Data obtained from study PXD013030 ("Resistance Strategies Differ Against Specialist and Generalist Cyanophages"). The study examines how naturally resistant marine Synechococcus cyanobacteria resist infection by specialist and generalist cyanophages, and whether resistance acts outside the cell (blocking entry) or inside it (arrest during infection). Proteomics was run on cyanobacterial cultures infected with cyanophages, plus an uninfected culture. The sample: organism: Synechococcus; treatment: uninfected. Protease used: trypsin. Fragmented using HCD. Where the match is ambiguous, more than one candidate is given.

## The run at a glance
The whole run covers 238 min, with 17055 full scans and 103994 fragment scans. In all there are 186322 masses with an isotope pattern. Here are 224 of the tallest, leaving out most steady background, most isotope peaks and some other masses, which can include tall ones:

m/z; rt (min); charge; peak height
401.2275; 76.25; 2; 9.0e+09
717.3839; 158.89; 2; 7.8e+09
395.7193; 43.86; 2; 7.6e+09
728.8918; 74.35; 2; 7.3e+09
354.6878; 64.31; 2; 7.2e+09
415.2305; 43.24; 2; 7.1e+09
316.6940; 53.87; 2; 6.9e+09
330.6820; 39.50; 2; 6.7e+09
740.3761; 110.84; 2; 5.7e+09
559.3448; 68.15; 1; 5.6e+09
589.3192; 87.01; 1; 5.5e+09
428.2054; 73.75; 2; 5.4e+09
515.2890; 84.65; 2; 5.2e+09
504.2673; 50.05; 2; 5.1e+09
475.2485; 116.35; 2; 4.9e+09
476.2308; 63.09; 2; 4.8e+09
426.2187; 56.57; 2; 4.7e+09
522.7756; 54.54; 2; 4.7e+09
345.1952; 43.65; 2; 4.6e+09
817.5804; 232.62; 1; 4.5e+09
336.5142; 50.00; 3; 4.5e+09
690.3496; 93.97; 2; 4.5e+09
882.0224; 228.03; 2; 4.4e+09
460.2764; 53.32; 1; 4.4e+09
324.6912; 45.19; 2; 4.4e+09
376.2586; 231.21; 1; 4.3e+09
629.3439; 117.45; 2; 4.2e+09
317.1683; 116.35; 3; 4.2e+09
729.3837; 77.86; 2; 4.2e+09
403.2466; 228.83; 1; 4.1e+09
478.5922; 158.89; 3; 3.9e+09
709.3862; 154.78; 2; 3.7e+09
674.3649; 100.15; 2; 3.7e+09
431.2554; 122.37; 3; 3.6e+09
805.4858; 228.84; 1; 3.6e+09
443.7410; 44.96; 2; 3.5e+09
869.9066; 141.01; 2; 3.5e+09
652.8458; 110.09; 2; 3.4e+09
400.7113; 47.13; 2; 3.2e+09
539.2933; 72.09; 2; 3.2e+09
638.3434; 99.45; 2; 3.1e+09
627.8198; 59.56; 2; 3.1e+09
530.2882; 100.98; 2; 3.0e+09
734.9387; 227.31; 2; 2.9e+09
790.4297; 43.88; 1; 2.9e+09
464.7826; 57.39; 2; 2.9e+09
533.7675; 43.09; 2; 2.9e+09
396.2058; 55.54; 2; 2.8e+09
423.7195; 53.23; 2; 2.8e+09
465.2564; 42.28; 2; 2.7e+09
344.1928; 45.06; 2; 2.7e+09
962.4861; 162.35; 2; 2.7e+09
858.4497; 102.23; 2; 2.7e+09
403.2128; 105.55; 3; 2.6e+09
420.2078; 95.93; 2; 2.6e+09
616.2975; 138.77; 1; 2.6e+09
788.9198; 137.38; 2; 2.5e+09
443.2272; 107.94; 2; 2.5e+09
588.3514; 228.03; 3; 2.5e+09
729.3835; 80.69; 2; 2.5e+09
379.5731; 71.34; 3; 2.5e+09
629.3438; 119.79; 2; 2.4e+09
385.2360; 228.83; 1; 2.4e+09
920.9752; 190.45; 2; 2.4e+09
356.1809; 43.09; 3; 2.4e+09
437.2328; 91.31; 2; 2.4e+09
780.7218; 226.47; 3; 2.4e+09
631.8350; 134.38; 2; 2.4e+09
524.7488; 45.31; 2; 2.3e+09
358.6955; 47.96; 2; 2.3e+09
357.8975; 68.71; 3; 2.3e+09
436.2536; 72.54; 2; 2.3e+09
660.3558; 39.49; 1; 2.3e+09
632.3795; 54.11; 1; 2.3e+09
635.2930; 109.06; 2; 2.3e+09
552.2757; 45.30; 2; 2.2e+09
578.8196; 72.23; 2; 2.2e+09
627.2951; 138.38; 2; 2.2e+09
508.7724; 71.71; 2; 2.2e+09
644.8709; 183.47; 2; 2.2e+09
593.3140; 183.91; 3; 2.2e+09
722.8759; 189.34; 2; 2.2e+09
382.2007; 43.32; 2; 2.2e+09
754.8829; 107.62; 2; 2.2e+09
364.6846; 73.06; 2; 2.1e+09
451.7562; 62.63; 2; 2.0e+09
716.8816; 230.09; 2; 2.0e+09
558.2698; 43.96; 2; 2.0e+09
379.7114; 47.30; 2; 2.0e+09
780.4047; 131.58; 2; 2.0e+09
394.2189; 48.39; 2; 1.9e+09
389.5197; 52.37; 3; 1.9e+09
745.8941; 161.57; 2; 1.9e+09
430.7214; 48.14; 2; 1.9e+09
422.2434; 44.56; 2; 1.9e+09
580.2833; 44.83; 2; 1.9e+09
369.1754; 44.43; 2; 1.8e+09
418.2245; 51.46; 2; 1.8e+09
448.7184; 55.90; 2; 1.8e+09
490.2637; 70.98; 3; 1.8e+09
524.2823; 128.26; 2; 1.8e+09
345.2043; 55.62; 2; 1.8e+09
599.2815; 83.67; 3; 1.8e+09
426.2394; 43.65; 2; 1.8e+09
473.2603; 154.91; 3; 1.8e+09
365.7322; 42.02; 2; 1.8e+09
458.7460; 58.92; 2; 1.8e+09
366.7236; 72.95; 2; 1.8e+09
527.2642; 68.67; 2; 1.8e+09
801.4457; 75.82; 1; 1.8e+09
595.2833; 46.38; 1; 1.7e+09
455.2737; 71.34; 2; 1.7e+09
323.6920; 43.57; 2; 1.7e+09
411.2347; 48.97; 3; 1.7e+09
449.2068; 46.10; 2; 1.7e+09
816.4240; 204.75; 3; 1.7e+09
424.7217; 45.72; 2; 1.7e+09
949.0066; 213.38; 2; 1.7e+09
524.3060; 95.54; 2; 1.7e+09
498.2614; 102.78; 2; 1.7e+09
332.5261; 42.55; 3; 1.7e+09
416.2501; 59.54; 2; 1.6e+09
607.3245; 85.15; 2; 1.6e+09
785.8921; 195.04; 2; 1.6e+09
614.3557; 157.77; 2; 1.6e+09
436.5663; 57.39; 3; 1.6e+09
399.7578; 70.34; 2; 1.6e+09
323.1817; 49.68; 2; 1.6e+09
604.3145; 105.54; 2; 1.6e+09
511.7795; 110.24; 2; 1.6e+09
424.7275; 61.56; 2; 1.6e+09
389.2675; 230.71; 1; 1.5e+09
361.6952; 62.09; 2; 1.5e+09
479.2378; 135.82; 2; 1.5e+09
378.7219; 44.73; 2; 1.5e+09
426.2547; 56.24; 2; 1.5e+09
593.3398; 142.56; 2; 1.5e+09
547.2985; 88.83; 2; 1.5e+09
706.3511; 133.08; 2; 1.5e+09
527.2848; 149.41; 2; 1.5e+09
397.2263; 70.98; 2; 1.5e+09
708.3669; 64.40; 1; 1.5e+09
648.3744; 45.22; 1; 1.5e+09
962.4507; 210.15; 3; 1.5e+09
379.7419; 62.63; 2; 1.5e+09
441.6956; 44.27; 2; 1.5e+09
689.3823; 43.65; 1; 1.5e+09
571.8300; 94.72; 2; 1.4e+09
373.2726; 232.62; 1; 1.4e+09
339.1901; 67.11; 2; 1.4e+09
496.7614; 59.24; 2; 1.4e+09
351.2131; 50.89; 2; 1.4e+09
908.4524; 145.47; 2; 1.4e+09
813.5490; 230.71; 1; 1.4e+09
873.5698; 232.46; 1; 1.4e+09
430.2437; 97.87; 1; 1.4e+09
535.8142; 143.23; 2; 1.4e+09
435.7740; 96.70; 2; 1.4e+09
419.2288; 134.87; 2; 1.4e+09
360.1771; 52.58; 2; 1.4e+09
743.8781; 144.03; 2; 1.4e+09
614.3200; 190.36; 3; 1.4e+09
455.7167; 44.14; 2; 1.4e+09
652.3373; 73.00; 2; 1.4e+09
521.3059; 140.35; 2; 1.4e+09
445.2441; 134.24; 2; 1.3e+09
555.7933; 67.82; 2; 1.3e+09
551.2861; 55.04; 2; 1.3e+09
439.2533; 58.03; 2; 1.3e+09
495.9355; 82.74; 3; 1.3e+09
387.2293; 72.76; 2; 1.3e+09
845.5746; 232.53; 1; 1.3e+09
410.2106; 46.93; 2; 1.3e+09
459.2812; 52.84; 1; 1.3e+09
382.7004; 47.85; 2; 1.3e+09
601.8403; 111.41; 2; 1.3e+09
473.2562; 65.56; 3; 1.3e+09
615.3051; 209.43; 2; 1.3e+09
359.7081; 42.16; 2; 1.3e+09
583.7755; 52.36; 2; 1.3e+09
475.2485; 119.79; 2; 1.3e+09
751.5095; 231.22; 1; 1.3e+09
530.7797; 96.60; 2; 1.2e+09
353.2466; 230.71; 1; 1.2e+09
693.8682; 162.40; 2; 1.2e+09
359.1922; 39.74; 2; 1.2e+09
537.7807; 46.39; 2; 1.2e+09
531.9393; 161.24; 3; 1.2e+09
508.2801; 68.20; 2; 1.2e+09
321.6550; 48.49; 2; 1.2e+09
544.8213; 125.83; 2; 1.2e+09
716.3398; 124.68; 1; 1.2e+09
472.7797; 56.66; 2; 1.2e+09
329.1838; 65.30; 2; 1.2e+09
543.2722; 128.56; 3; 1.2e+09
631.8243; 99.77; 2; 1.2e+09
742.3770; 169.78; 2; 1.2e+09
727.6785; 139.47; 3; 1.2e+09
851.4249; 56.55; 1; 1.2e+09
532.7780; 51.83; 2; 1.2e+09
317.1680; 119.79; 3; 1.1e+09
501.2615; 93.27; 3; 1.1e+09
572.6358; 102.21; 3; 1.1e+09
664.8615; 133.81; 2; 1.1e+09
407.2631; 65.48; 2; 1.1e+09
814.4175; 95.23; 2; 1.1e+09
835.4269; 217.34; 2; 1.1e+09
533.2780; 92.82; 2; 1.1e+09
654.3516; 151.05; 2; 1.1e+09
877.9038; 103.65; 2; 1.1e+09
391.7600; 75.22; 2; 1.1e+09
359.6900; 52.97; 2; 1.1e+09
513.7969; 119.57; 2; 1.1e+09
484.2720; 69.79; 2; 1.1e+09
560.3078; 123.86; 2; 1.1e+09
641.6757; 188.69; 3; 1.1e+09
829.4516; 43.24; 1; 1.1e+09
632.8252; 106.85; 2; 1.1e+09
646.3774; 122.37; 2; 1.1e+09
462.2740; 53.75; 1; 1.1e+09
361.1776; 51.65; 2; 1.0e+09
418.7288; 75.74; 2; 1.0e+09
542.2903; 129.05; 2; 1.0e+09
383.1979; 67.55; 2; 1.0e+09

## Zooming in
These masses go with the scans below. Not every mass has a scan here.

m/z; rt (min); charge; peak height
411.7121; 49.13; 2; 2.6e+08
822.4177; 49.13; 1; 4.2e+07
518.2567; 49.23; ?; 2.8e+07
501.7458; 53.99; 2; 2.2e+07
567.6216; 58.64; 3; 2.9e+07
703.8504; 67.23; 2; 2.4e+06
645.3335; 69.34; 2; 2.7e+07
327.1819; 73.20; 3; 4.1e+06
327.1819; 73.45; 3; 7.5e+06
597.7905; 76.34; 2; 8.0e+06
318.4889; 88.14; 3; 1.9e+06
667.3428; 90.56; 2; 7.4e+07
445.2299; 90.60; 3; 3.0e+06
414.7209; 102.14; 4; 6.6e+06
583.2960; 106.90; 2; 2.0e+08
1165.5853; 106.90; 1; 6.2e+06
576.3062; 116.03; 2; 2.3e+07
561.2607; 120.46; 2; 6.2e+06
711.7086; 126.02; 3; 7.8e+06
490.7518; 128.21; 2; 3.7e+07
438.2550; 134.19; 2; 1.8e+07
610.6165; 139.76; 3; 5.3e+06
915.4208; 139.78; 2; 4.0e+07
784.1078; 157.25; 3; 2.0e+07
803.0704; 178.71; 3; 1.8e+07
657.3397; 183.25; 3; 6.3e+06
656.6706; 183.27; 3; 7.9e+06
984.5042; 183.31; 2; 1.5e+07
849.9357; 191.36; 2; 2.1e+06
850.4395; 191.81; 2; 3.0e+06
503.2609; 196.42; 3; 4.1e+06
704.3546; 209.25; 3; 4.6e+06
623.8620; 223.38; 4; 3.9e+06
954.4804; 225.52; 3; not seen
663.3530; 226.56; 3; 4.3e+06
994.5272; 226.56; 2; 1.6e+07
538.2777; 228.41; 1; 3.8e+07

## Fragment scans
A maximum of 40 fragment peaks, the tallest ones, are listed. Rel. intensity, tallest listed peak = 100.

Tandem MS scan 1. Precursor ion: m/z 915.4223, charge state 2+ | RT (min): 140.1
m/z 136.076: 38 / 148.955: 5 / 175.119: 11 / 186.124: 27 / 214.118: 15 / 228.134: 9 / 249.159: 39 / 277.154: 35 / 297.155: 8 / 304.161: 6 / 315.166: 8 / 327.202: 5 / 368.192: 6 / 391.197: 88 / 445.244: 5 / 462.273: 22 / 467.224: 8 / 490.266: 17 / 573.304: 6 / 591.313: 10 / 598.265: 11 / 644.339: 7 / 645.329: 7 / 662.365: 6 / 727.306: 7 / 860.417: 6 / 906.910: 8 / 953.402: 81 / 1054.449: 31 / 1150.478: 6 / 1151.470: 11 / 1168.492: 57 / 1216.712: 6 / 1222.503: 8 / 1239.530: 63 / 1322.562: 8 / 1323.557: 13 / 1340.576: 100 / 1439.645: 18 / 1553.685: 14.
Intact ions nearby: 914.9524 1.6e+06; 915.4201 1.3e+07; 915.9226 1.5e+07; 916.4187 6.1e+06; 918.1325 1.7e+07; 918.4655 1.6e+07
Ion assignments:
m/z 175.119: y1+ +R
m/z 304.161: y2+ +E
m/z 467.224: y3+ +Y
m/z 598.265: y4+ +M
m/z 727.306: y5+ +E
m/z 953.402: y7+ +PE
m/z 1054.449: y8+ +T
m/z 1168.492: y9+ +N
m/z 1239.530: y10+ +A
m/z 1340.576: y11+ +T
m/z 1439.645: y12+ +V
m/z 1553.685: y13+ +N
m/z 277.154: b2+ +YL
m/z 391.197: b3+ +N
m/z 490.266: b4+ +V
m/z 591.313: b5+ +T
m/z 1150.478: y9-H2O+
m/z 1151.470: y9-NH3+
m/z 1222.503: y10-NH3+
m/z 1322.562: y11-H2O+
m/z 1323.557: y11-NH3+
m/z 573.304: b5-H2O+
m/z 644.339: b6-H2O+
m/z 645.329: b6-NH3+
m/z 860.417: b8-NH3+
m/z 249.159: a2+
m/z 462.273: a4+
m/z 906.910: parent-NH3++
m/z 186.124: int NV-CO
m/z 214.118: int NV
m/z 228.134: int LN
m/z 297.155: int NVT-H2O
m/z 315.166: int NVT
m/z 327.202: int LNV
m/z 136.076: imm. Y
Putative peptide: YLNVTANTPEEMYER
ID confidence: 99%

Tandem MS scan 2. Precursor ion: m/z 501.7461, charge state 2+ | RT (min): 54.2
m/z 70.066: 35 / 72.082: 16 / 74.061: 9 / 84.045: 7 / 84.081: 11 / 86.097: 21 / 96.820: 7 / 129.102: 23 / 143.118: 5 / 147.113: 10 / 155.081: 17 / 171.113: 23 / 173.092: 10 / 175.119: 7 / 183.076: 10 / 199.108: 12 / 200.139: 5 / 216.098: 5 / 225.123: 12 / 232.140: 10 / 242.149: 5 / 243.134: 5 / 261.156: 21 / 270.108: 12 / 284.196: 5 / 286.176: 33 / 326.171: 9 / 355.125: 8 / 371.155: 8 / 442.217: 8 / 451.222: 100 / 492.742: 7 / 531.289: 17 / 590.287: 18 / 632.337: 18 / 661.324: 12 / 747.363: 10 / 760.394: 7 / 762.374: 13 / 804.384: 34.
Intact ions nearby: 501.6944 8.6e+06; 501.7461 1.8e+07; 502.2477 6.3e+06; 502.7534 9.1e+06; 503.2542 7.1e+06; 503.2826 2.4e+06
Ion assignments:
m/z 175.119: y1+ +R
m/z 232.140: y2+ +G
m/z 531.289: y5+ +GLE
m/z 632.337: y6+ +T
m/z 747.363: y7+ +D
m/z 804.384: y8+ +G
m/z 451.222: y9++ +P
m/z 199.108: b2+ +TP
m/z 371.155: b4+ +GD
m/z 442.217: y9-H2O++
m/z 74.061: a1+
m/z 171.113: a2+
m/z 492.742: parent-H2O++
m/z 155.081: int PG
m/z 225.123: int LE-H2O
m/z 243.134: int LE
m/z 270.108: int PGD
m/z 70.066: imm. P
m/z 84.045: imm. E-H2O
m/z 86.097: imm. L/I
Putative peptide: TPGDTGLEGR
ID confidence: 99%

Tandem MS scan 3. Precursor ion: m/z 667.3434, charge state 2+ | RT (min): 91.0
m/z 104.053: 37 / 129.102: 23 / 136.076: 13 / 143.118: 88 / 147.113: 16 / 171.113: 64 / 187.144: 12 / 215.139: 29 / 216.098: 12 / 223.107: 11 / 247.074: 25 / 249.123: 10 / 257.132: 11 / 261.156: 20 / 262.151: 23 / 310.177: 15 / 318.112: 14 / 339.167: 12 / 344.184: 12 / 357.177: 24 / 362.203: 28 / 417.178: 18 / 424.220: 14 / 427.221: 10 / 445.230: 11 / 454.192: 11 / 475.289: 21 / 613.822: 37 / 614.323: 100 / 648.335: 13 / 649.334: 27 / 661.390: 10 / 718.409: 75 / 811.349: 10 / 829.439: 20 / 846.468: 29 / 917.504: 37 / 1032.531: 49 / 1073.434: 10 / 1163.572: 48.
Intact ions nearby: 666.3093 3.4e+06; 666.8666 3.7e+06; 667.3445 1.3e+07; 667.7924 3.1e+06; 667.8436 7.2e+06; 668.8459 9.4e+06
Ion assignments:
m/z 147.113: y1+ +K
m/z 261.156: y2+ +N
m/z 362.203: y3+ +T
m/z 475.289: y4+ +L
m/z 661.390: y6+ +SV
m/z 718.409: y7+ +G
m/z 846.468: y8+ +Q
m/z 917.504: y9+ +A
m/z 1032.531: y10+ +D
m/z 1163.572: y11+ +M
m/z 171.113: b2+ +AV
m/z 417.178: b4+ +MD
m/z 129.102: y1-H2O+
m/z 829.439: y8-NH3+
m/z 143.118: a2+
m/z 187.144: int LT-CO
m/z 215.139: int LT
m/z 216.098: int TN
m/z 247.074: int MD
m/z 318.112: int MDA
m/z 104.053: imm. M
Putative peptide: AVMDAQGSVLTNK
ID confidence: 99%

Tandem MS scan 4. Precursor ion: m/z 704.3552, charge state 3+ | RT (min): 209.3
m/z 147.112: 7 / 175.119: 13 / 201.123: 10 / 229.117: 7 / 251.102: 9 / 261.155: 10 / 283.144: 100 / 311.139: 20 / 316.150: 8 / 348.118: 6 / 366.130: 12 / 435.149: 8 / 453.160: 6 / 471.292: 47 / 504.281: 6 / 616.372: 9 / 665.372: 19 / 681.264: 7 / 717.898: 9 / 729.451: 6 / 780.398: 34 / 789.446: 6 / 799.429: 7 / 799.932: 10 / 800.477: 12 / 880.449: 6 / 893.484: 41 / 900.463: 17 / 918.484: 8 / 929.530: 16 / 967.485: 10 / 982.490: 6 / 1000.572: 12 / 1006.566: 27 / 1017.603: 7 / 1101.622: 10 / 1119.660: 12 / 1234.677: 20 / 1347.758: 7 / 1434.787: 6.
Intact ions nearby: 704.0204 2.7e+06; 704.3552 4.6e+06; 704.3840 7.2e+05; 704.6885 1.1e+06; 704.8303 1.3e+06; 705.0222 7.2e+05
Ion assignments:
m/z 147.112: y1+ +K
m/z 261.155: y2+ +N
m/z 471.292: y4+ +PL
m/z 665.372: y6+ +GH
m/z 780.398: y7+ +D
m/z 893.484: y8+ +L
m/z 1006.566: y9+ +L
m/z 1119.660: y10+ +L
m/z 1234.677: y11+ +D
m/z 1347.758: y12+ +L
m/z 1434.787: y13+ +S
m/z 717.898: y13++
m/z 799.429: y14++ +Y
m/z 900.463: y16++ +SD
m/z 311.139: b2+ +FY
m/z 283.144: a2+
m/z 201.123: int SL
m/z 229.117: int LD
m/z 251.102: int YS
m/z 316.150: int SLD
m/z 348.118: int YSD-H2O
m/z 366.130: int YSD
m/z 453.160: int SDYS
m/z 799.932: y14++ M+1
Putative peptide: FYSDYSLDLLLDGHPLNK as its M+1 isotope
ID confidence: 99%

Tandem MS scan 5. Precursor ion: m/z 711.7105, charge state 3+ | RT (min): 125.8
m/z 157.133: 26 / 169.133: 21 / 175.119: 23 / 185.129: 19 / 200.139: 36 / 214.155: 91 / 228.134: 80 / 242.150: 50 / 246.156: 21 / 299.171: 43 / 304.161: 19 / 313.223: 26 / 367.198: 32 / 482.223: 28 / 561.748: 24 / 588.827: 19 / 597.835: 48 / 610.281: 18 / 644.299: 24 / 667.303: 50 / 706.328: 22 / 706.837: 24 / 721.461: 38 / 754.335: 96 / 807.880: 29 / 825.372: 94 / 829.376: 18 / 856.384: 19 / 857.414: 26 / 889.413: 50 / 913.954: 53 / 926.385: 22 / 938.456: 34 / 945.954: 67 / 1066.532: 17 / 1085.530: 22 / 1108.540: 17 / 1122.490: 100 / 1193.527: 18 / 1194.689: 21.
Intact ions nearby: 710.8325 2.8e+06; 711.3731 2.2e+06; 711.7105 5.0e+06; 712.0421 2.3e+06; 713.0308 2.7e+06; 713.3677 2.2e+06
Ion assignments: no ion series assigned
Putative peptide: none found

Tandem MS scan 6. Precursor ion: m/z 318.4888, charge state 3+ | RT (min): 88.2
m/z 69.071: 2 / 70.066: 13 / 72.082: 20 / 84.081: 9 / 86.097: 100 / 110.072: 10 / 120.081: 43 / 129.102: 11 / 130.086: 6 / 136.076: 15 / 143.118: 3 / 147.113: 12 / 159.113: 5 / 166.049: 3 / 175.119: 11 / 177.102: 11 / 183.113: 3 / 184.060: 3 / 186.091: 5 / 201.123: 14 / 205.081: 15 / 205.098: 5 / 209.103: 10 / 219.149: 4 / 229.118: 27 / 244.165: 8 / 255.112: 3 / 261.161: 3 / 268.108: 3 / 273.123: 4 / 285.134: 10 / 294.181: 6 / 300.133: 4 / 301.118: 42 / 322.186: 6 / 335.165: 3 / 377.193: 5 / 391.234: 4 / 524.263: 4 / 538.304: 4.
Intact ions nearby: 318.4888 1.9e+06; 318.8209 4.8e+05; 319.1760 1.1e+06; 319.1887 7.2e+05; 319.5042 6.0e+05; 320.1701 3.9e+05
Ion assignments:
m/z 147.113: y1+ +K
m/z 294.181: y2+ +F
m/z 335.165: y5++ +PDY
m/z 285.134: b2+ +FH
m/z 129.102: y1-H2O+
m/z 130.086: y1-NH3+
m/z 70.066: imm. P
m/z 84.081: imm. K-NH3
m/z 110.072: imm. H
m/z 120.081: imm. F
m/z 136.076: imm. Y
Putative peptide: FHPDYFK
ID confidence: 95%

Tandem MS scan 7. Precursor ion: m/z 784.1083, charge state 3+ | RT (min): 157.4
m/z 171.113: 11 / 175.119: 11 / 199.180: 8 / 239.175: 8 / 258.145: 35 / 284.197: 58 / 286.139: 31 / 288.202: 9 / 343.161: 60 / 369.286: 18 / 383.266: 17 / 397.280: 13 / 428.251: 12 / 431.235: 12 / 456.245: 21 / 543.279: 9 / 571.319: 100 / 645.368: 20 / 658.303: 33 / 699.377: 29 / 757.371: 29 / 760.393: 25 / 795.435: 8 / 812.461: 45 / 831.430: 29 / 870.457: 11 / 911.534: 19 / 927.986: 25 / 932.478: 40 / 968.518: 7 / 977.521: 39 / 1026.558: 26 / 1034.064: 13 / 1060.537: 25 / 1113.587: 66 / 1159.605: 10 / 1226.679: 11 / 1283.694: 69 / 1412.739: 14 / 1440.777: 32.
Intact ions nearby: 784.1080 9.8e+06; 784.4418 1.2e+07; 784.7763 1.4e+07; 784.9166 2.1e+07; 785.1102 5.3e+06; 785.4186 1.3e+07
Ion assignments:
m/z 175.119: y1+ +R
m/z 431.235: y3+ +QQ
m/z 645.368: y5+ +TI
m/z 760.393: y6+ +D
m/z 831.430: y7+ +A
m/z 932.478: y8+ +T
m/z 1060.537: y9+ +Q
m/z 1159.605: y10+ +V
m/z 1440.777: y13+ +PLA
m/z 927.986: y17++
m/z 977.521: y18++ +V
m/z 1034.064: y19++ +I
m/z 171.113: b2+ +IG
m/z 284.197: b3+ +L
m/z 397.280: b4+ +I
m/z 968.518: y18-H2O++
m/z 369.286: a4+
m/z 383.266: int GLIV
Putative peptide: IGLIVNDGKPLAVQTADTIQQR
ID confidence: 99%

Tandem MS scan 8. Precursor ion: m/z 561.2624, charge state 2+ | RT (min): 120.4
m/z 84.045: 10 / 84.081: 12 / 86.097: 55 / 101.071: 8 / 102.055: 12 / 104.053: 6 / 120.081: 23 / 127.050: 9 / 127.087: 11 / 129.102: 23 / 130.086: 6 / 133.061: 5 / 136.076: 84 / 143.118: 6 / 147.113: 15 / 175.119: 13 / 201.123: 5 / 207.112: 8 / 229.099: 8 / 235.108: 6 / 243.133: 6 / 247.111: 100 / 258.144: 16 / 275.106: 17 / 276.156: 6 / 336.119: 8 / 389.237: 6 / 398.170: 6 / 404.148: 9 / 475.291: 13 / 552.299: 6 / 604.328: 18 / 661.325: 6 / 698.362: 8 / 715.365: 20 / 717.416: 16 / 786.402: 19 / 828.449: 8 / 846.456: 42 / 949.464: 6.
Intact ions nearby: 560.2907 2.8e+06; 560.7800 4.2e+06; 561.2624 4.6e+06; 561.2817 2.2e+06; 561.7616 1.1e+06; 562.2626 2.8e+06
Ion assignments:
m/z 147.113: y1+ +K
m/z 276.156: y2+ +E
m/z 389.237: y3+ +L
m/z 552.299: y4+ +Y
m/z 715.365: y5+ +Y
m/z 786.402: y6+ +A
m/z 949.464: y7+ +Y
m/z 336.119: b3+ +GDY
m/z 129.102: y1-H2O+
m/z 130.086: y1-NH3+
m/z 258.144: y2-H2O+
m/z 398.170: int YAY
m/z 84.045: imm. E-H2O
m/z 84.081: imm. K-NH3
m/z 86.097: imm. L/I
m/z 102.055: imm. E
m/z 136.076: imm. Y
Putative peptide: GDYAYYLEK
ID confidence: 99%

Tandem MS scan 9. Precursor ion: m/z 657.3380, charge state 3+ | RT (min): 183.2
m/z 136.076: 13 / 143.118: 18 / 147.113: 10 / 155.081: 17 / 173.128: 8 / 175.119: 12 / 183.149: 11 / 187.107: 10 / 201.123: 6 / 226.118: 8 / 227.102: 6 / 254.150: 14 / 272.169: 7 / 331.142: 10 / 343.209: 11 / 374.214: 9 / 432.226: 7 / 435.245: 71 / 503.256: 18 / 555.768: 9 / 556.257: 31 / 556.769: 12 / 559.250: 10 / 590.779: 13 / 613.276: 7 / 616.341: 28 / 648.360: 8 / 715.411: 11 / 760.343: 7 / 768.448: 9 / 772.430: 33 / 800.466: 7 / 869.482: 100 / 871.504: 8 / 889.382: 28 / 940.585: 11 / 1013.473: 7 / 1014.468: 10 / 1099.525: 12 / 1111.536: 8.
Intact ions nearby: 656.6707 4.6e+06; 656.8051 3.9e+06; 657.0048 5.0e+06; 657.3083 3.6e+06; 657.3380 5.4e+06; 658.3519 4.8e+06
Ion assignments:
m/z 175.119: y1+ +R
m/z 374.214: y3+ +QA
m/z 503.256: y4+ +E
m/z 616.341: y5+ +L
m/z 715.411: y6+ +V
m/z 772.430: y7+ +G
m/z 869.482: y8+ +P
m/z 435.245: y8++
m/z 331.142: b3+ +IGC(cam)
m/z 556.257: b5+ +PQ
m/z 613.276: b6+ +G
m/z 760.343: b7+ +F
m/z 889.382: b8+ +E
m/z 1099.525: b10+ +PL
m/z 143.118: a2+
m/z 155.081: int PG
m/z 226.118: int PQ
m/z 227.102: int EP
m/z 254.150: int PGV
m/z 559.250: int PQGFE
Putative peptide: IGC(cam)PQGFEPLPGVLEQAR as its M+2 isotope
ID confidence: 99%

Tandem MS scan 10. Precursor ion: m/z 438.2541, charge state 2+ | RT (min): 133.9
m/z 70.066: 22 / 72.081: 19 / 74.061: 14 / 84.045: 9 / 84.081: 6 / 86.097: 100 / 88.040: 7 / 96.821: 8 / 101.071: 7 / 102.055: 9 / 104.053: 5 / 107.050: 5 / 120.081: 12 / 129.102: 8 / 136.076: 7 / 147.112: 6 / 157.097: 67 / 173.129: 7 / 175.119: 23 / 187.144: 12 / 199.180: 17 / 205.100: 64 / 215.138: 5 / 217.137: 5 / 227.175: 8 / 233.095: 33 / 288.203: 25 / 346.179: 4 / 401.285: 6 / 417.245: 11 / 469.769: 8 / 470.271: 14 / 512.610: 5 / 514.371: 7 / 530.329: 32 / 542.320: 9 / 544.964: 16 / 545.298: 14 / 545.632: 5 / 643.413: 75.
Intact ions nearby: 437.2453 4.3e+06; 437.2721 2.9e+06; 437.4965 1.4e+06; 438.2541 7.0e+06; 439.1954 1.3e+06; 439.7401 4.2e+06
Ion assignments:
m/z 175.119: y1+ +R
m/z 288.203: y2+ +I
m/z 417.245: y3+ +E
m/z 530.329: y4+ +L
m/z 643.413: y5+ +L
m/z 233.095: b2+ +TM
m/z 346.179: b3+ +L
m/z 74.061: a1+
m/z 205.100: a2+
m/z 199.180: int LL-CO
m/z 227.175: int LL
m/z 84.045: imm. E-H2O
m/z 86.097: imm. L/I
m/z 102.055: imm. E
m/z 104.053: imm. M
Putative peptide: TMLLEIR
ID confidence: 99%

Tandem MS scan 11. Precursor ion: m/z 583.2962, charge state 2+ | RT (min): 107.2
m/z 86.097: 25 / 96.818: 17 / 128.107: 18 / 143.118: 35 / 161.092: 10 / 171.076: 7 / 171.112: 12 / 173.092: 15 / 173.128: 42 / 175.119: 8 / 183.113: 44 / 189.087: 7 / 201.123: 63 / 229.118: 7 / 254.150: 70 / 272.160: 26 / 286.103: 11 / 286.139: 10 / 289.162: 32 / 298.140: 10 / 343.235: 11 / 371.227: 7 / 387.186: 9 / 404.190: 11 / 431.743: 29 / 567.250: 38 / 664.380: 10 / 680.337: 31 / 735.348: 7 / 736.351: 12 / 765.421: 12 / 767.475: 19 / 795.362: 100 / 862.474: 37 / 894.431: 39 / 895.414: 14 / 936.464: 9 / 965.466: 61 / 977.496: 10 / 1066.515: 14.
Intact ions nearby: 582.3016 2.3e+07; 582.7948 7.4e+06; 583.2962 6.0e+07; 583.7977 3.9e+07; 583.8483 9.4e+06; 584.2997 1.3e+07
Ion assignments:
m/z 175.119: y1+ +R
m/z 289.162: y3+ +GG
m/z 404.190: y4+ +D
m/z 567.250: y5+ +Y
m/z 680.337: y6+ +I
m/z 795.362: y7+ +D
m/z 894.431: y8+ +V
m/z 965.466: y9+ +A
m/z 1066.515: y10+ +T
m/z 201.123: b2+ +VT
m/z 272.160: b3+ +A
m/z 371.227: b4+ +V
m/z 183.113: b2-H2O+
m/z 254.150: b3-H2O+
m/z 173.128: a2+
m/z 343.235: a4+
m/z 143.118: int AV-CO
m/z 171.112: int AV
m/z 173.092: int TA
m/z 229.118: int DI
m/z 286.139: int AVD
m/z 387.186: int TAVD
m/z 86.097: imm. L/I
Putative peptide: VTAVDIYDGGR
ID confidence: 99%

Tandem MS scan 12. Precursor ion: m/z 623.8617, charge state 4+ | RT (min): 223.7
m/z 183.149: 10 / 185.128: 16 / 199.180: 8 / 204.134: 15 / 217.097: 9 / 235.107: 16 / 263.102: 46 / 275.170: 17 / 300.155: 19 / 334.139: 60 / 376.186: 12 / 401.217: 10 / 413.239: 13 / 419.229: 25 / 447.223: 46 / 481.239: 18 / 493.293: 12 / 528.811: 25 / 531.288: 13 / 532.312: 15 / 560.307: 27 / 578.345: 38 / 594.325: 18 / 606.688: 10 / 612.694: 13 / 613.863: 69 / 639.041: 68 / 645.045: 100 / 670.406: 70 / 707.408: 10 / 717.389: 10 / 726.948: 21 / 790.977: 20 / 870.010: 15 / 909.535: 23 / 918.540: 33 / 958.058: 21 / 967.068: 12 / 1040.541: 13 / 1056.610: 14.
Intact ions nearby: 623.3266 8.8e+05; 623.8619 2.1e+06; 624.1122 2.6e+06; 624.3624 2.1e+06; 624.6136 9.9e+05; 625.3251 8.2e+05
Ion assignments:
m/z 204.134: y2+ +GK
m/z 275.170: y3+ +A
m/z 493.293: y10++
m/z 1056.610: y11+ +A
m/z 528.811: y11++
m/z 578.345: y12++ +V
m/z 613.863: y13++ +A
m/z 670.406: y14++ +L
m/z 726.948: y15++ +I
m/z 790.977: y17++ +GA
m/z 870.010: y19++ +GT
m/z 918.540: y20++ +P
m/z 612.694: y20+++
m/z 967.068: y21++ +P
m/z 645.045: y21+++
m/z 263.102: b2+ +FD
m/z 334.139: b3+ +A
m/z 447.223: b4+ +I
m/z 560.307: b5+ +L
m/z 1040.541: b11+
m/z 909.535: y20-H2O++
m/z 958.058: y21-H2O++
m/z 235.107: a2+
m/z 419.229: a4+
m/z 532.312: a5+
m/z 185.128: int AI
m/z 300.155: int DAI
m/z 413.239: int DAIL
m/z 481.239: int PPGTGA
Putative peptide: FDAILPPGTGAILAVAASRPTVVAGK
ID confidence: 99%

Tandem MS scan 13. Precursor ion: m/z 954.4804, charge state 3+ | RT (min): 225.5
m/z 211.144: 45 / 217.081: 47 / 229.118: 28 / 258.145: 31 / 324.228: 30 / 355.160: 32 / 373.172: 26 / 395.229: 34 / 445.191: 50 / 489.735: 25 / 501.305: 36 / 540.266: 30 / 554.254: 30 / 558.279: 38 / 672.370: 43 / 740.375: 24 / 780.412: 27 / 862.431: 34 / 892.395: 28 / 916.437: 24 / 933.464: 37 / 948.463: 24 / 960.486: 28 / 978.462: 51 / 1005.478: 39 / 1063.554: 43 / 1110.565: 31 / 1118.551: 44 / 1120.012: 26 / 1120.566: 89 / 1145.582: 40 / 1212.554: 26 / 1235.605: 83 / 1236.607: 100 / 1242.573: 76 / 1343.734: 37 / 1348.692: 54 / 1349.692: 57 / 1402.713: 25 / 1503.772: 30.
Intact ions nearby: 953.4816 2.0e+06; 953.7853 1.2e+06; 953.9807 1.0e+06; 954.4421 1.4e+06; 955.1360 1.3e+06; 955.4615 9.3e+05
Ion assignments:
m/z 1120.012: y20++
m/z 1212.554: y22++ +NA
m/z 916.437: y25+++ +PII
m/z 211.144: b2+ +IP
m/z 324.228: b3+ +I
m/z 862.431: b17-H2O++
m/z 948.463: parent-NH3+++
Putative peptide: IPIINAGNGIDEHPTQAMADLYTMFK as its M+1 isotope
ID confidence: 60%

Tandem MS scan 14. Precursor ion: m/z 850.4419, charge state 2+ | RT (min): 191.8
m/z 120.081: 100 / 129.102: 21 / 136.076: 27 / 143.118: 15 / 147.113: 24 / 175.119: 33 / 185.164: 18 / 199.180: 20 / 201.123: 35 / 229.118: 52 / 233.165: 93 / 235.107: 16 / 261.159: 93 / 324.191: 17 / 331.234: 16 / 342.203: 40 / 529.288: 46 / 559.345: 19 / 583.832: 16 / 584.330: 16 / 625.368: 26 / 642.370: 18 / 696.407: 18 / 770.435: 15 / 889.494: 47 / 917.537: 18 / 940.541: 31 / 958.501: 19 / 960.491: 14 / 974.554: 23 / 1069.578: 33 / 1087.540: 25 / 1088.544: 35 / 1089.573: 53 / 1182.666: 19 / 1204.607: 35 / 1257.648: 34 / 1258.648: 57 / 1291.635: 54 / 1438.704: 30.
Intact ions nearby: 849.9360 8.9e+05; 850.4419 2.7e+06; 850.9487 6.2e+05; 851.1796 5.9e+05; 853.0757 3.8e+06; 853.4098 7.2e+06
Ion assignments:
m/z 147.113: y1+ +K
m/z 331.234: y3+ +AL
m/z 559.345: y5+ +EV
m/z 917.537: y9+
m/z 974.554: y10+ +G
m/z 1089.573: y11+ +N(deam)
m/z 1204.607: y12+ +D
m/z 1291.635: y13+ +S
m/z 1438.704: y14+ +F
m/z 261.159: b2+ +LF
m/z 129.102: y1-H2O+
m/z 233.165: a2+
m/z 201.123: int VE-CO
m/z 229.118: int VE
m/z 235.107: int FS
m/z 120.081: imm. F
Putative peptide: LFFSDN(deam)GSTAVEVALK as its M+1 isotope
ID confidence: 90%

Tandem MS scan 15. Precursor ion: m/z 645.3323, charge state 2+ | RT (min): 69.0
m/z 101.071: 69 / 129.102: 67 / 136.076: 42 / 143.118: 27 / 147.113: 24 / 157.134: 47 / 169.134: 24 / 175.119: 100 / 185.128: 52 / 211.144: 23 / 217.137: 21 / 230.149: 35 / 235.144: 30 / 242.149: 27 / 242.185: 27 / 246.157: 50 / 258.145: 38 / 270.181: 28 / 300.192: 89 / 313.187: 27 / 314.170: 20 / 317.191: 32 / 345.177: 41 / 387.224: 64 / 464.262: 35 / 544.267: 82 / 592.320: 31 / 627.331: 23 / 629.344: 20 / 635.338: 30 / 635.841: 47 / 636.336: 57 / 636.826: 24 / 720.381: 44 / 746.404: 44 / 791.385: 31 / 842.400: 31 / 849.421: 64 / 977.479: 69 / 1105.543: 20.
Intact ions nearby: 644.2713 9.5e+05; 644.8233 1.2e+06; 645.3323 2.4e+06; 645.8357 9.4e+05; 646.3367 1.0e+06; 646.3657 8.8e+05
Ion assignments:
m/z 175.119: y1+ +R
m/z 246.157: y2+ +A
m/z 317.191: y3+ +A
m/z 464.262: y4+ +F
m/z 592.320: y5+ +Q
m/z 720.381: y6+ +Q
m/z 849.421: y7+ +E
m/z 977.479: y8+ +Q
m/z 1105.543: y9+ +Q
m/z 185.128: b2+ +LA
m/z 313.187: b3+ +Q
m/z 544.267: y9-H2O++
m/z 157.134: a2+
m/z 636.826: parent-NH3++
m/z 101.071: imm. Q
Putative peptide: LAQQEQQFAAR
ID confidence: 99%

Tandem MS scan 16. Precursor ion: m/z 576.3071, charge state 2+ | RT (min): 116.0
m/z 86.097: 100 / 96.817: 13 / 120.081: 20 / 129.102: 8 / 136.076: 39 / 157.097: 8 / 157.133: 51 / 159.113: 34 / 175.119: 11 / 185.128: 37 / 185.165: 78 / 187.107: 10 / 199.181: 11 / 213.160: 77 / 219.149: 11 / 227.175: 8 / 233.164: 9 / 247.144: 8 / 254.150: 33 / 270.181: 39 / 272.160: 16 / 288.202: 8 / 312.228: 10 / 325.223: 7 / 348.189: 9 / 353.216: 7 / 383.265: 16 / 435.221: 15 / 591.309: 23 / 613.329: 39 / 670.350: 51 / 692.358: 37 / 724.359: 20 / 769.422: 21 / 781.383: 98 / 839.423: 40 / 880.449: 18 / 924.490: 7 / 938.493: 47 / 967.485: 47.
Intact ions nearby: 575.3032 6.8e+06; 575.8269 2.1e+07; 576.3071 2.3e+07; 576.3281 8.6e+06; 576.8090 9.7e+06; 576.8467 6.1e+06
Ion assignments:
m/z 175.119: y1+ +R
m/z 288.202: y2+ +L
m/z 724.359: y6+
m/z 781.383: y7+ +G
m/z 880.449: y8+ +V
m/z 967.485: y9+ +S
m/z 185.128: b2+ +AL
m/z 272.160: b3+ +S
m/z 254.150: b3-H2O+
m/z 353.216: b4-H2O+
m/z 157.133: a2+
m/z 129.102: int VG-CO
m/z 157.097: int VG
m/z 159.113: int SV-CO
m/z 187.107: int SV
m/z 86.097: imm. L/I
m/z 136.076: imm. Y
Putative peptide: ALSVGGSYELR
ID confidence: 99%

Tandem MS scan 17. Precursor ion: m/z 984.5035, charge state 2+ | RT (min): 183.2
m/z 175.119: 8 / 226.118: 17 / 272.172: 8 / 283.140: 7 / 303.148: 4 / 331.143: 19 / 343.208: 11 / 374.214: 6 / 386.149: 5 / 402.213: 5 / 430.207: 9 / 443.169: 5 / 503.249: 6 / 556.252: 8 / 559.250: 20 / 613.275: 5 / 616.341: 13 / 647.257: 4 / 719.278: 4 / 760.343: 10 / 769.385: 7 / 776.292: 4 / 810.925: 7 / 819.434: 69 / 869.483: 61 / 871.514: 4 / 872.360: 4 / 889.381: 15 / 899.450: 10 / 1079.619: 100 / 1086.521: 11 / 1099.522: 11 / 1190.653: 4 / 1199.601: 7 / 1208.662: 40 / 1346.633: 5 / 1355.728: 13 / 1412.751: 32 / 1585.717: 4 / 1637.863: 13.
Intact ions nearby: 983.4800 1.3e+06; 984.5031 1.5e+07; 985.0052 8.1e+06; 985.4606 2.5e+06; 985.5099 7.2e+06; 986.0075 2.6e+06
Ion assignments:
m/z 175.119: y1+ +R
m/z 374.214: y3+ +QA
m/z 616.341: y5+ +LE
m/z 869.483: y8+ +PGV
m/z 1079.619: y10+ +PL
m/z 1208.662: y11+ +E
m/z 1355.728: y12+ +F
m/z 1412.751: y13+ +G
m/z 1637.863: y15+ +PQ
m/z 819.434: y15++
m/z 899.450: y16++ +C(cam)
m/z 331.143: b3+ +IGC(cam)
m/z 556.252: b5+ +PQ
m/z 613.275: b6+ +G
m/z 760.343: b7+ +F
m/z 889.381: b8+ +E
m/z 1099.522: b10+ +PL
m/z 1190.653: y11-H2O+
m/z 810.925: y15-NH3++
m/z 872.360: b8-NH3+
m/z 303.148: a3+
m/z 226.118: int PQ
m/z 283.140: int PQG
m/z 386.149: int C(cam)PQ
m/z 430.207: int PQGF
m/z 443.169: int GC(cam)PQ
m/z 559.250: int PQGFE
Putative peptide: IGC(cam)PQGFEPLPGVLEQAR
ID confidence: 99%

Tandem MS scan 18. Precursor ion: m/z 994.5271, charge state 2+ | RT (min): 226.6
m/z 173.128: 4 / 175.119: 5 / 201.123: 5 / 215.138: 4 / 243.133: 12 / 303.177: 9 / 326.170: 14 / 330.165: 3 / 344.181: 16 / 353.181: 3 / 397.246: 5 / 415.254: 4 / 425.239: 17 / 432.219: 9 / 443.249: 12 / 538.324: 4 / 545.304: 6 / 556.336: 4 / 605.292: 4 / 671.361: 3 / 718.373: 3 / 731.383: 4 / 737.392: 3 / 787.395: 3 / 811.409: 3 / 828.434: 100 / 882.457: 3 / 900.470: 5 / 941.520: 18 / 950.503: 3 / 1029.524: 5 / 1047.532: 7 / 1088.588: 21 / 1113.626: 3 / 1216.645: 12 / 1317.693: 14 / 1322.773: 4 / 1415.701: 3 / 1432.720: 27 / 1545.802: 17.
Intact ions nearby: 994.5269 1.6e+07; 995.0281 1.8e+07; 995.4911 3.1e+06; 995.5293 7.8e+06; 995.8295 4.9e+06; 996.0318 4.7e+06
Ion assignments:
m/z 175.119: y1+ +R
m/z 303.177: y2+ +Q
m/z 432.219: y3+ +E
m/z 545.304: y4+ +L
m/z 731.383: y5+ +W
m/z 828.434: y6+ +P
m/z 941.520: y7+ +I
m/z 1088.588: y8+ +F
m/z 1216.645: y9+ +Q
m/z 1317.693: y10+ +T
m/z 1432.720: y11+ +D
m/z 1545.802: y12+ +I
m/z 243.133: b2+ +LE
m/z 344.181: b3+ +T
m/z 443.249: b4+ +V
m/z 556.336: b5+ +I
m/z 671.361: b6+ +D
m/z 900.470: b8+ +TQ
m/z 1047.532: b9+ +F
m/z 811.409: y6-NH3+
m/z 1415.701: y11-NH3+
m/z 326.170: b3-H2O+
m/z 425.239: b4-H2O+
m/z 538.324: b5-H2O+
m/z 882.457: b8-H2O+
m/z 1029.524: b9-H2O+
m/z 215.138: a2+
m/z 415.254: a4+
m/z 173.128: int TV-CO
m/z 201.123: int TV
m/z 330.165: int ETV
Putative peptide: LETVIDTQFIPWLEQR
ID confidence: 99%

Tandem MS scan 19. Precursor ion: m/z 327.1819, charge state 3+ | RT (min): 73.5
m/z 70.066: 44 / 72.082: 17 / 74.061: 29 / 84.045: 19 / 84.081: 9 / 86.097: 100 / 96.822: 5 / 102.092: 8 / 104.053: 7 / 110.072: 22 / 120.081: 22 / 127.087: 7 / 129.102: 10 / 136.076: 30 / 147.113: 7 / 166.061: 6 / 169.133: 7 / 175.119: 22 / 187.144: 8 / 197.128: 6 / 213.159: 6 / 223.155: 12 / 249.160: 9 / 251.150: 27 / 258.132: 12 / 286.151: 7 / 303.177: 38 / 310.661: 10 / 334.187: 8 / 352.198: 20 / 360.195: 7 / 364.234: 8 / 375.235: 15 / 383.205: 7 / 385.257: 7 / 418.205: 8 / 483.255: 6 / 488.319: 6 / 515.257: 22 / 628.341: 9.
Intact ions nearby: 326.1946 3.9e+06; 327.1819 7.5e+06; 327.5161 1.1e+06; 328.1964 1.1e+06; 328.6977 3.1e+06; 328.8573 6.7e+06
Ion assignments:
m/z 175.119: y1+ +R
m/z 303.177: y2+ +Q
m/z 418.205: y3+ +D
m/z 515.257: y4+ +P
m/z 258.132: y4++
m/z 628.341: y5+ +L
m/z 383.205: y6++ +H
m/z 352.198: b3+ +TLH
m/z 286.151: y2-NH3+
m/z 197.128: b2-H2O+
m/z 334.187: b3-H2O+
m/z 74.061: a1+
m/z 187.144: a2+
m/z 223.155: int LH-CO
m/z 251.150: int LH
m/z 364.234: int LHL
m/z 70.066: imm. P
m/z 84.045: imm. Q-NH3
m/z 86.097: imm. L/I
m/z 110.072: imm. H
Putative peptide: TLHLPDQR
ID confidence: 99%

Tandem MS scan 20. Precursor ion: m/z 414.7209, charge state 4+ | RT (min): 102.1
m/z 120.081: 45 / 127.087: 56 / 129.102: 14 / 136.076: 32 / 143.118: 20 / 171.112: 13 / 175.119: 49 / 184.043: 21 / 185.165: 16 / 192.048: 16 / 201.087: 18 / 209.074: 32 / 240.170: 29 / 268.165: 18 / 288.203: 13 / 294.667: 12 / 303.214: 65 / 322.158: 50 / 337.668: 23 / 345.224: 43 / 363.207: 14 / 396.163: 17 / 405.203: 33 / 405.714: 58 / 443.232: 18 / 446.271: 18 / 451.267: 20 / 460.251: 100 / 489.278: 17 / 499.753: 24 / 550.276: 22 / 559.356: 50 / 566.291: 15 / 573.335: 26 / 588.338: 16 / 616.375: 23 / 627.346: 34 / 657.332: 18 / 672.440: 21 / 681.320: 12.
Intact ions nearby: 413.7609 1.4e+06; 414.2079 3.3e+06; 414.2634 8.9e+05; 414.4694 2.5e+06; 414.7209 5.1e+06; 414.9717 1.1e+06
Ion assignments:
m/z 175.119: y1+ +R
m/z 303.214: y2+ +K
m/z 489.278: y4+ +AD
m/z 588.338: y5+ +V
m/z 363.207: y6++ +H
m/z 499.753: y9++ +GTD
m/z 550.276: y10++ +T
m/z 443.232: b4+
Putative peptide: MPTLLTGTDHVADKR as its M+1 isotope
ID confidence: 99%

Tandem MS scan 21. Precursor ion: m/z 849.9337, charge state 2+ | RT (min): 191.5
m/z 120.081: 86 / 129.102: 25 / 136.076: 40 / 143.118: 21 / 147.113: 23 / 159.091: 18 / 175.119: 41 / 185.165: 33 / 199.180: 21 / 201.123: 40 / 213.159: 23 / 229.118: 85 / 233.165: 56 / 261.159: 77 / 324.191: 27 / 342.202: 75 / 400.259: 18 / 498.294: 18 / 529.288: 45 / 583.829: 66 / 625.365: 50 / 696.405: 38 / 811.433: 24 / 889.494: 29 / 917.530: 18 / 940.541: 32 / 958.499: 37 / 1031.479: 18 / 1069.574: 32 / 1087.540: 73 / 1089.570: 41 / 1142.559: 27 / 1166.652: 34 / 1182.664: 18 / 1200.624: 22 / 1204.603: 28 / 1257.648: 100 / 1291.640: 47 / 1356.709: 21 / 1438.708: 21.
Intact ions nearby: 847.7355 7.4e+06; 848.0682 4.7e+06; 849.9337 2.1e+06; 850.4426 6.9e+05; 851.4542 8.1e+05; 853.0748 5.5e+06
Ion assignments:
m/z 147.113: y1+ +K
m/z 917.530: y9+
m/z 1089.570: y11+ +N(deam)G
m/z 1204.603: y12+ +D
m/z 1291.640: y13+ +S
m/z 1438.708: y14+ +F
m/z 261.159: b2+ +LF
m/z 129.102: y1-H2O+
m/z 233.165: a2+
m/z 120.081: imm. F
Putative peptide: LFFSDN(deam)GSTAVEVALK
ID confidence: 85%

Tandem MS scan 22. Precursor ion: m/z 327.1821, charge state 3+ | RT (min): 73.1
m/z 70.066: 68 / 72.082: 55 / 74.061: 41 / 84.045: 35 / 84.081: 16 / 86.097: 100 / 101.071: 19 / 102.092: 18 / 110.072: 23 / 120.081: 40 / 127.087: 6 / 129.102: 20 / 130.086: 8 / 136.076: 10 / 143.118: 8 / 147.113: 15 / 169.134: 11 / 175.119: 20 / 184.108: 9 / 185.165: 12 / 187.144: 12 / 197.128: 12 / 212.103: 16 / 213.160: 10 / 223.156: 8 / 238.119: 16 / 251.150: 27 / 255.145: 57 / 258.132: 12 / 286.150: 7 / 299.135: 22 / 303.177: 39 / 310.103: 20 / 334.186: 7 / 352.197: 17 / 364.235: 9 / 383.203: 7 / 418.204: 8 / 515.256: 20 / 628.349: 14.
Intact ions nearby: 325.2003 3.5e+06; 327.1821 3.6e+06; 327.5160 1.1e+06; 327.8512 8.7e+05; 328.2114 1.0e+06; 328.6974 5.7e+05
The same precursor as scan 19 and at about the same time. The peaks in common include scan 19's b3+, y1+, y2+, y3+, y4+, y4++ and y6++.
Ion assignments:
m/z 175.119: y1+ +R
m/z 303.177: y2+ +Q
m/z 418.204: y3+ +D
m/z 515.256: y4+ +P
m/z 258.132: y4++
m/z 383.203: y6++ +HL
m/z 352.197: b3+ +TLH
m/z 286.150: y2-NH3+
m/z 197.128: b2-H2O+
m/z 334.186: b3-H2O+
m/z 74.061: a1+
m/z 187.144: a2+
m/z 223.156: int LH-CO
m/z 251.150: int LH
m/z 364.235: int LHL
m/z 70.066: imm. P
m/z 84.045: imm. Q-NH3
m/z 86.097: imm. L/I
m/z 101.071: imm. Q
m/z 110.072: imm. H
Putative peptide: TLHLPDQR
ID confidence: 99%

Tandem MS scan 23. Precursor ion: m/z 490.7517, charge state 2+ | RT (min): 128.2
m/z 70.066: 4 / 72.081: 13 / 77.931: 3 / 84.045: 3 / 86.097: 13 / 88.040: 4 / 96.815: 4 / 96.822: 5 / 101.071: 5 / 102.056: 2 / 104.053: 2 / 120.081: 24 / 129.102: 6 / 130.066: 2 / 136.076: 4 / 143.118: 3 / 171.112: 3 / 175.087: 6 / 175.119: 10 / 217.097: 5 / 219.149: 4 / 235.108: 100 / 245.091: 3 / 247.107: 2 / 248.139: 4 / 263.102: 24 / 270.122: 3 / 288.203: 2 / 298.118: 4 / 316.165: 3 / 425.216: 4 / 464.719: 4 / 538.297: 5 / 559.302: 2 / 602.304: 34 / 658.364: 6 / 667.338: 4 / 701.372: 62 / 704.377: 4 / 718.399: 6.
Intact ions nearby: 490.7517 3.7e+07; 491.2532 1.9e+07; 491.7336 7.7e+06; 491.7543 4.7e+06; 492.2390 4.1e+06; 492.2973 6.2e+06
Ion assignments: no ion series assigned
Putative peptide: unidentified

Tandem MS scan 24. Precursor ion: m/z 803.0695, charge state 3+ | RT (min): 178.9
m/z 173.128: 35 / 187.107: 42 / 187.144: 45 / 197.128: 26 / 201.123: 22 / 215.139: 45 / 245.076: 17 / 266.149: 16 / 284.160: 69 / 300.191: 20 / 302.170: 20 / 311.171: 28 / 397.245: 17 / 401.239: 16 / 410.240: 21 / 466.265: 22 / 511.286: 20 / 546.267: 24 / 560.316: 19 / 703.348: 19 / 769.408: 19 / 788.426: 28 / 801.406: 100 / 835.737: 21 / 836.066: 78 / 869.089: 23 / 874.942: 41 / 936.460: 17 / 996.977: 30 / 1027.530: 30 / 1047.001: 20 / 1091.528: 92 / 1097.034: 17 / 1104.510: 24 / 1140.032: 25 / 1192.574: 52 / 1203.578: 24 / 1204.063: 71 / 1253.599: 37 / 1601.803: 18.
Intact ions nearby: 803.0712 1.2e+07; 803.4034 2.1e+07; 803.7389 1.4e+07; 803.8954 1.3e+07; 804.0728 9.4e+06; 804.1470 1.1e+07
Ion assignments:
m/z 1091.528: y9+
m/z 546.267: y9++
m/z 1192.574: y10+ +T
m/z 703.348: y12++ +NV
m/z 1601.803: y14+ +PV
m/z 801.406: y14++
m/z 874.942: y15++ +F
m/z 996.977: y17++ +DE
m/z 1097.034: y19++ +SI
m/z 215.139: b2+ +IT
m/z 302.170: b3+ +S
m/z 1027.530: y9-CH4SO+
m/z 769.408: y14-CH4SO++
m/z 197.128: b2-H2O+
m/z 284.160: b3-H2O+
m/z 397.245: b4-H2O+
m/z 187.144: a2+
m/z 173.128: int SI-CO
m/z 201.123: int SI
m/z 245.076: int DE
m/z 311.171: int PVN
m/z 410.240: int PVNV
m/z 511.286: int PVNVT
Putative peptide: ITSIDEFPVNVTPSSHM(ox)LFTR
ID confidence: 90%

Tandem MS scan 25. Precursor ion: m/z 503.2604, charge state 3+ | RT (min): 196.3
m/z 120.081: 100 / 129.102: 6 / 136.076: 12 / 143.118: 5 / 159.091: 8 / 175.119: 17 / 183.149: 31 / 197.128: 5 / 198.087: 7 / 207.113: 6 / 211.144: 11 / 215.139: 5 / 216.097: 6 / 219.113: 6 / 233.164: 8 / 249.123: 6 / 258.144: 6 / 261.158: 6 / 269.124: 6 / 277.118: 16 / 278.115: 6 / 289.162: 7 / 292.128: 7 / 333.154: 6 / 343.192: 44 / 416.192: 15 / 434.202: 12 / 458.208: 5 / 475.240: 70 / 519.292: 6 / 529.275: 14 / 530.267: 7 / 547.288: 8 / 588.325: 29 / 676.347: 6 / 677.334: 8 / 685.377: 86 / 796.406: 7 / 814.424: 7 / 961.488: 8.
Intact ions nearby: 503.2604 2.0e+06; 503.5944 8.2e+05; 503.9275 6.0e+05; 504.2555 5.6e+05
Ion assignments:
m/z 175.119: y1+ +R
m/z 289.162: y2+ +N
m/z 475.240: y3+ +W
m/z 588.325: y4+ +I
m/z 685.377: y5+ +P
m/z 343.192: y5++
m/z 814.424: y6+ +E
m/z 961.488: y7+ +F
m/z 219.113: b2+ +FA
m/z 333.154: b3+ +N
m/z 434.202: b4+ +T
m/z 547.288: b5+ +I
m/z 796.406: y6-H2O+
m/z 416.192: b4-H2O+
m/z 529.275: b5-H2O+
m/z 676.347: b6-H2O+
m/z 677.334: b6-NH3+
m/z 519.292: a5+
m/z 183.149: int PI-CO
m/z 197.128: int TI-H2O
m/z 198.087: int NT-H2O
m/z 211.144: int PI
m/z 215.139: int TI
m/z 216.097: int NT
m/z 233.164: int IF-CO
m/z 249.123: int FE-CO
m/z 261.158: int IF
m/z 277.118: int FE
m/z 120.081: imm. F
m/z 159.091: imm. W
Putative peptide: FANTIFEPIWNR
ID confidence: 99%

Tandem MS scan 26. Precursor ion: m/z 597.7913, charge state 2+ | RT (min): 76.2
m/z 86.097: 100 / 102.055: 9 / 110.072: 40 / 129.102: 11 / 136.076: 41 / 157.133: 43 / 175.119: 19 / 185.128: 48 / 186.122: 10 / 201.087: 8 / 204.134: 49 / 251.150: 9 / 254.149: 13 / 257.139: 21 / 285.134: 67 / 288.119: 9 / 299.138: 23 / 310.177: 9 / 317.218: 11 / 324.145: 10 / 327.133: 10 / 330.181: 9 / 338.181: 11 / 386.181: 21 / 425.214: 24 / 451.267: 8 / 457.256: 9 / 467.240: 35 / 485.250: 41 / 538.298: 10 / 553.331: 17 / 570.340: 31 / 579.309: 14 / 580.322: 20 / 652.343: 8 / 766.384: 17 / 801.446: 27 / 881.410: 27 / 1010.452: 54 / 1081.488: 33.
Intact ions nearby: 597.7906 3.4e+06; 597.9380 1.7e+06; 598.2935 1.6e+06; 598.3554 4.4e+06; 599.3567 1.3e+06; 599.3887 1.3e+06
Ion assignments:
m/z 175.119: y1+ +R
m/z 338.181: y2+ +Y
m/z 425.214: y3+ +S
m/z 538.298: y4+ +L
m/z 652.343: y5+ +N
m/z 766.384: y6+ +N
m/z 881.410: y7+ +D
m/z 1010.452: y8+ +E
m/z 1081.488: y9+ +A
m/z 185.128: b2+ +IA
m/z 157.133: a2+
m/z 201.087: int AE
m/z 86.097: imm. L/I
m/z 102.055: imm. E
m/z 136.076: imm. Y
Putative peptide: IAEDNNLSYR
ID confidence: 99%

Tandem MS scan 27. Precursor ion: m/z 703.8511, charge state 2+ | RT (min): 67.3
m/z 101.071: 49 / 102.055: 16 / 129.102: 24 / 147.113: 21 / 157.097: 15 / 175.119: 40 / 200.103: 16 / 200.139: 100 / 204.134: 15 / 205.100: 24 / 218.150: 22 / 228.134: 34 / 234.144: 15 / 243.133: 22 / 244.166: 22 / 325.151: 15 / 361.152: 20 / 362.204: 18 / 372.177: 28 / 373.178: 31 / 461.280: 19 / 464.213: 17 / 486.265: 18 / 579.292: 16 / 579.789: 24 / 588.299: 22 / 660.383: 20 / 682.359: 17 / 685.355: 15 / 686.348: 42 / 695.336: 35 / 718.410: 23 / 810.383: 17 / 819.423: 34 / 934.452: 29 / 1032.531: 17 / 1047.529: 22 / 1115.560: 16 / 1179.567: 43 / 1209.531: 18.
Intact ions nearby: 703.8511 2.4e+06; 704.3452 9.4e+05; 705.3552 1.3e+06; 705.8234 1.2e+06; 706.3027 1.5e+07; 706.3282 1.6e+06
Ion assignments: no ion series assigned
Putative peptide: not identified

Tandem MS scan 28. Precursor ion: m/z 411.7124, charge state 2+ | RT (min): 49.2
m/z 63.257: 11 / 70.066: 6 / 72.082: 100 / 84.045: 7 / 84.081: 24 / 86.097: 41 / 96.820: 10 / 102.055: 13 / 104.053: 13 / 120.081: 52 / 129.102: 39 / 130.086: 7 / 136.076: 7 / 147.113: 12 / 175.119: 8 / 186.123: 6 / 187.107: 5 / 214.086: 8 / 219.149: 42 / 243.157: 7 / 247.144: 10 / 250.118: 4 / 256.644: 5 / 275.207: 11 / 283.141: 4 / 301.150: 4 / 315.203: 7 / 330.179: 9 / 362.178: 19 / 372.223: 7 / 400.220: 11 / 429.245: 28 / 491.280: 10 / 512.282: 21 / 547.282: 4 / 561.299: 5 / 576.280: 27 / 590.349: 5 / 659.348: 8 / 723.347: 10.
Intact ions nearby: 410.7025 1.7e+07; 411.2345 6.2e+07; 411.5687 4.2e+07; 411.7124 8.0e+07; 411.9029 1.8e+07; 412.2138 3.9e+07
Ion assignments:
m/z 147.113: y1+ +K
m/z 315.203: y3+ +PA
m/z 372.223: y4+ +G
m/z 429.245: y5+ +G
m/z 576.280: y6+ +M(ox)
m/z 723.347: y7+ +F
m/z 362.178: y7++
m/z 247.144: b2+ +VF
m/z 129.102: y1-H2O+
m/z 130.086: y1-NH3+
m/z 512.282: y6-CH4SO+
m/z 659.348: y7-CH4SO+
m/z 330.179: y7-CH4SO++
m/z 219.149: a2+
m/z 283.141: int GGPA
m/z 70.066: imm. P
m/z 72.082: imm. V
m/z 84.081: imm. K-NH3
m/z 104.053: imm. M
m/z 120.081: imm. F
Putative peptide: VFM(ox)GGPAK
ID confidence: 99%

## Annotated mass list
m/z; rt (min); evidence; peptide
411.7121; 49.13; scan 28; VFM(ox)GGPAK
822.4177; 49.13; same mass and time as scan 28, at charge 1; VFM(ox)GGPAK
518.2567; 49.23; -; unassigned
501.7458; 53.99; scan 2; TPGDTGLEGR
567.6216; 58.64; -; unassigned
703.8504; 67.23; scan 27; unassigned
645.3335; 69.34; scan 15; LAQQEQQFAAR
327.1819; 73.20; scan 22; TLHLPDQR
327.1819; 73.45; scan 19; TLHLPDQR
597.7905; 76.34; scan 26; IAEDNNLSYR
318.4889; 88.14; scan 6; FHPDYFK
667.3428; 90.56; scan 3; AVMDAQGSVLTNK
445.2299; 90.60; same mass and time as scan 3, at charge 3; AVMDAQGSVLTNK
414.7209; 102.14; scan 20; MPTLLTGTDHVADKR as its M+1 isotope
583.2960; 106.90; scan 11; VTAVDIYDGGR
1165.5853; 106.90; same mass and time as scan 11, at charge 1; VTAVDIYDGGR
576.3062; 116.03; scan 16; ALSVGGSYELR
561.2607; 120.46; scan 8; GDYAYYLEK
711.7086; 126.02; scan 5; unassigned
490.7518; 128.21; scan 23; unassigned
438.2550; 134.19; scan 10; TMLLEIR
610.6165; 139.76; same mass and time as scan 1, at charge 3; YLNVTANTPEEMYER
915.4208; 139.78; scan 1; YLNVTANTPEEMYER
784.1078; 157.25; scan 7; IGLIVNDGKPLAVQTADTIQQR
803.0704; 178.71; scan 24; ITSIDEFPVNVTPSSHM(ox)LFTR
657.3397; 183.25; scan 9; IGC(cam)PQGFEPLPGVLEQAR as its M+2 isotope
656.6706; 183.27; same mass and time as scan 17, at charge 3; IGC(cam)PQGFEPLPGVLEQAR
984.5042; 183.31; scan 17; IGC(cam)PQGFEPLPGVLEQAR
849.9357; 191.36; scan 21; LFFSDN(deam)GSTAVEVALK
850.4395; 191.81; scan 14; LFFSDN(deam)GSTAVEVALK as its M+1 isotope
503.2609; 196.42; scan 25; FANTIFEPIWNR
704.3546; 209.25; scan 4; FYSDYSLDLLLDGHPLNK as its M+1 isotope
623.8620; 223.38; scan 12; FDAILPPGTGAILAVAASRPTVVAGK
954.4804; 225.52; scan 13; IPIINAGNGIDEHPTQAMADLYTMFK as its M+1 isotope (uncertain)
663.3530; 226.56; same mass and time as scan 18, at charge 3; LETVIDTQFIPWLEQR
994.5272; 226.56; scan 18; LETVIDTQFIPWLEQR
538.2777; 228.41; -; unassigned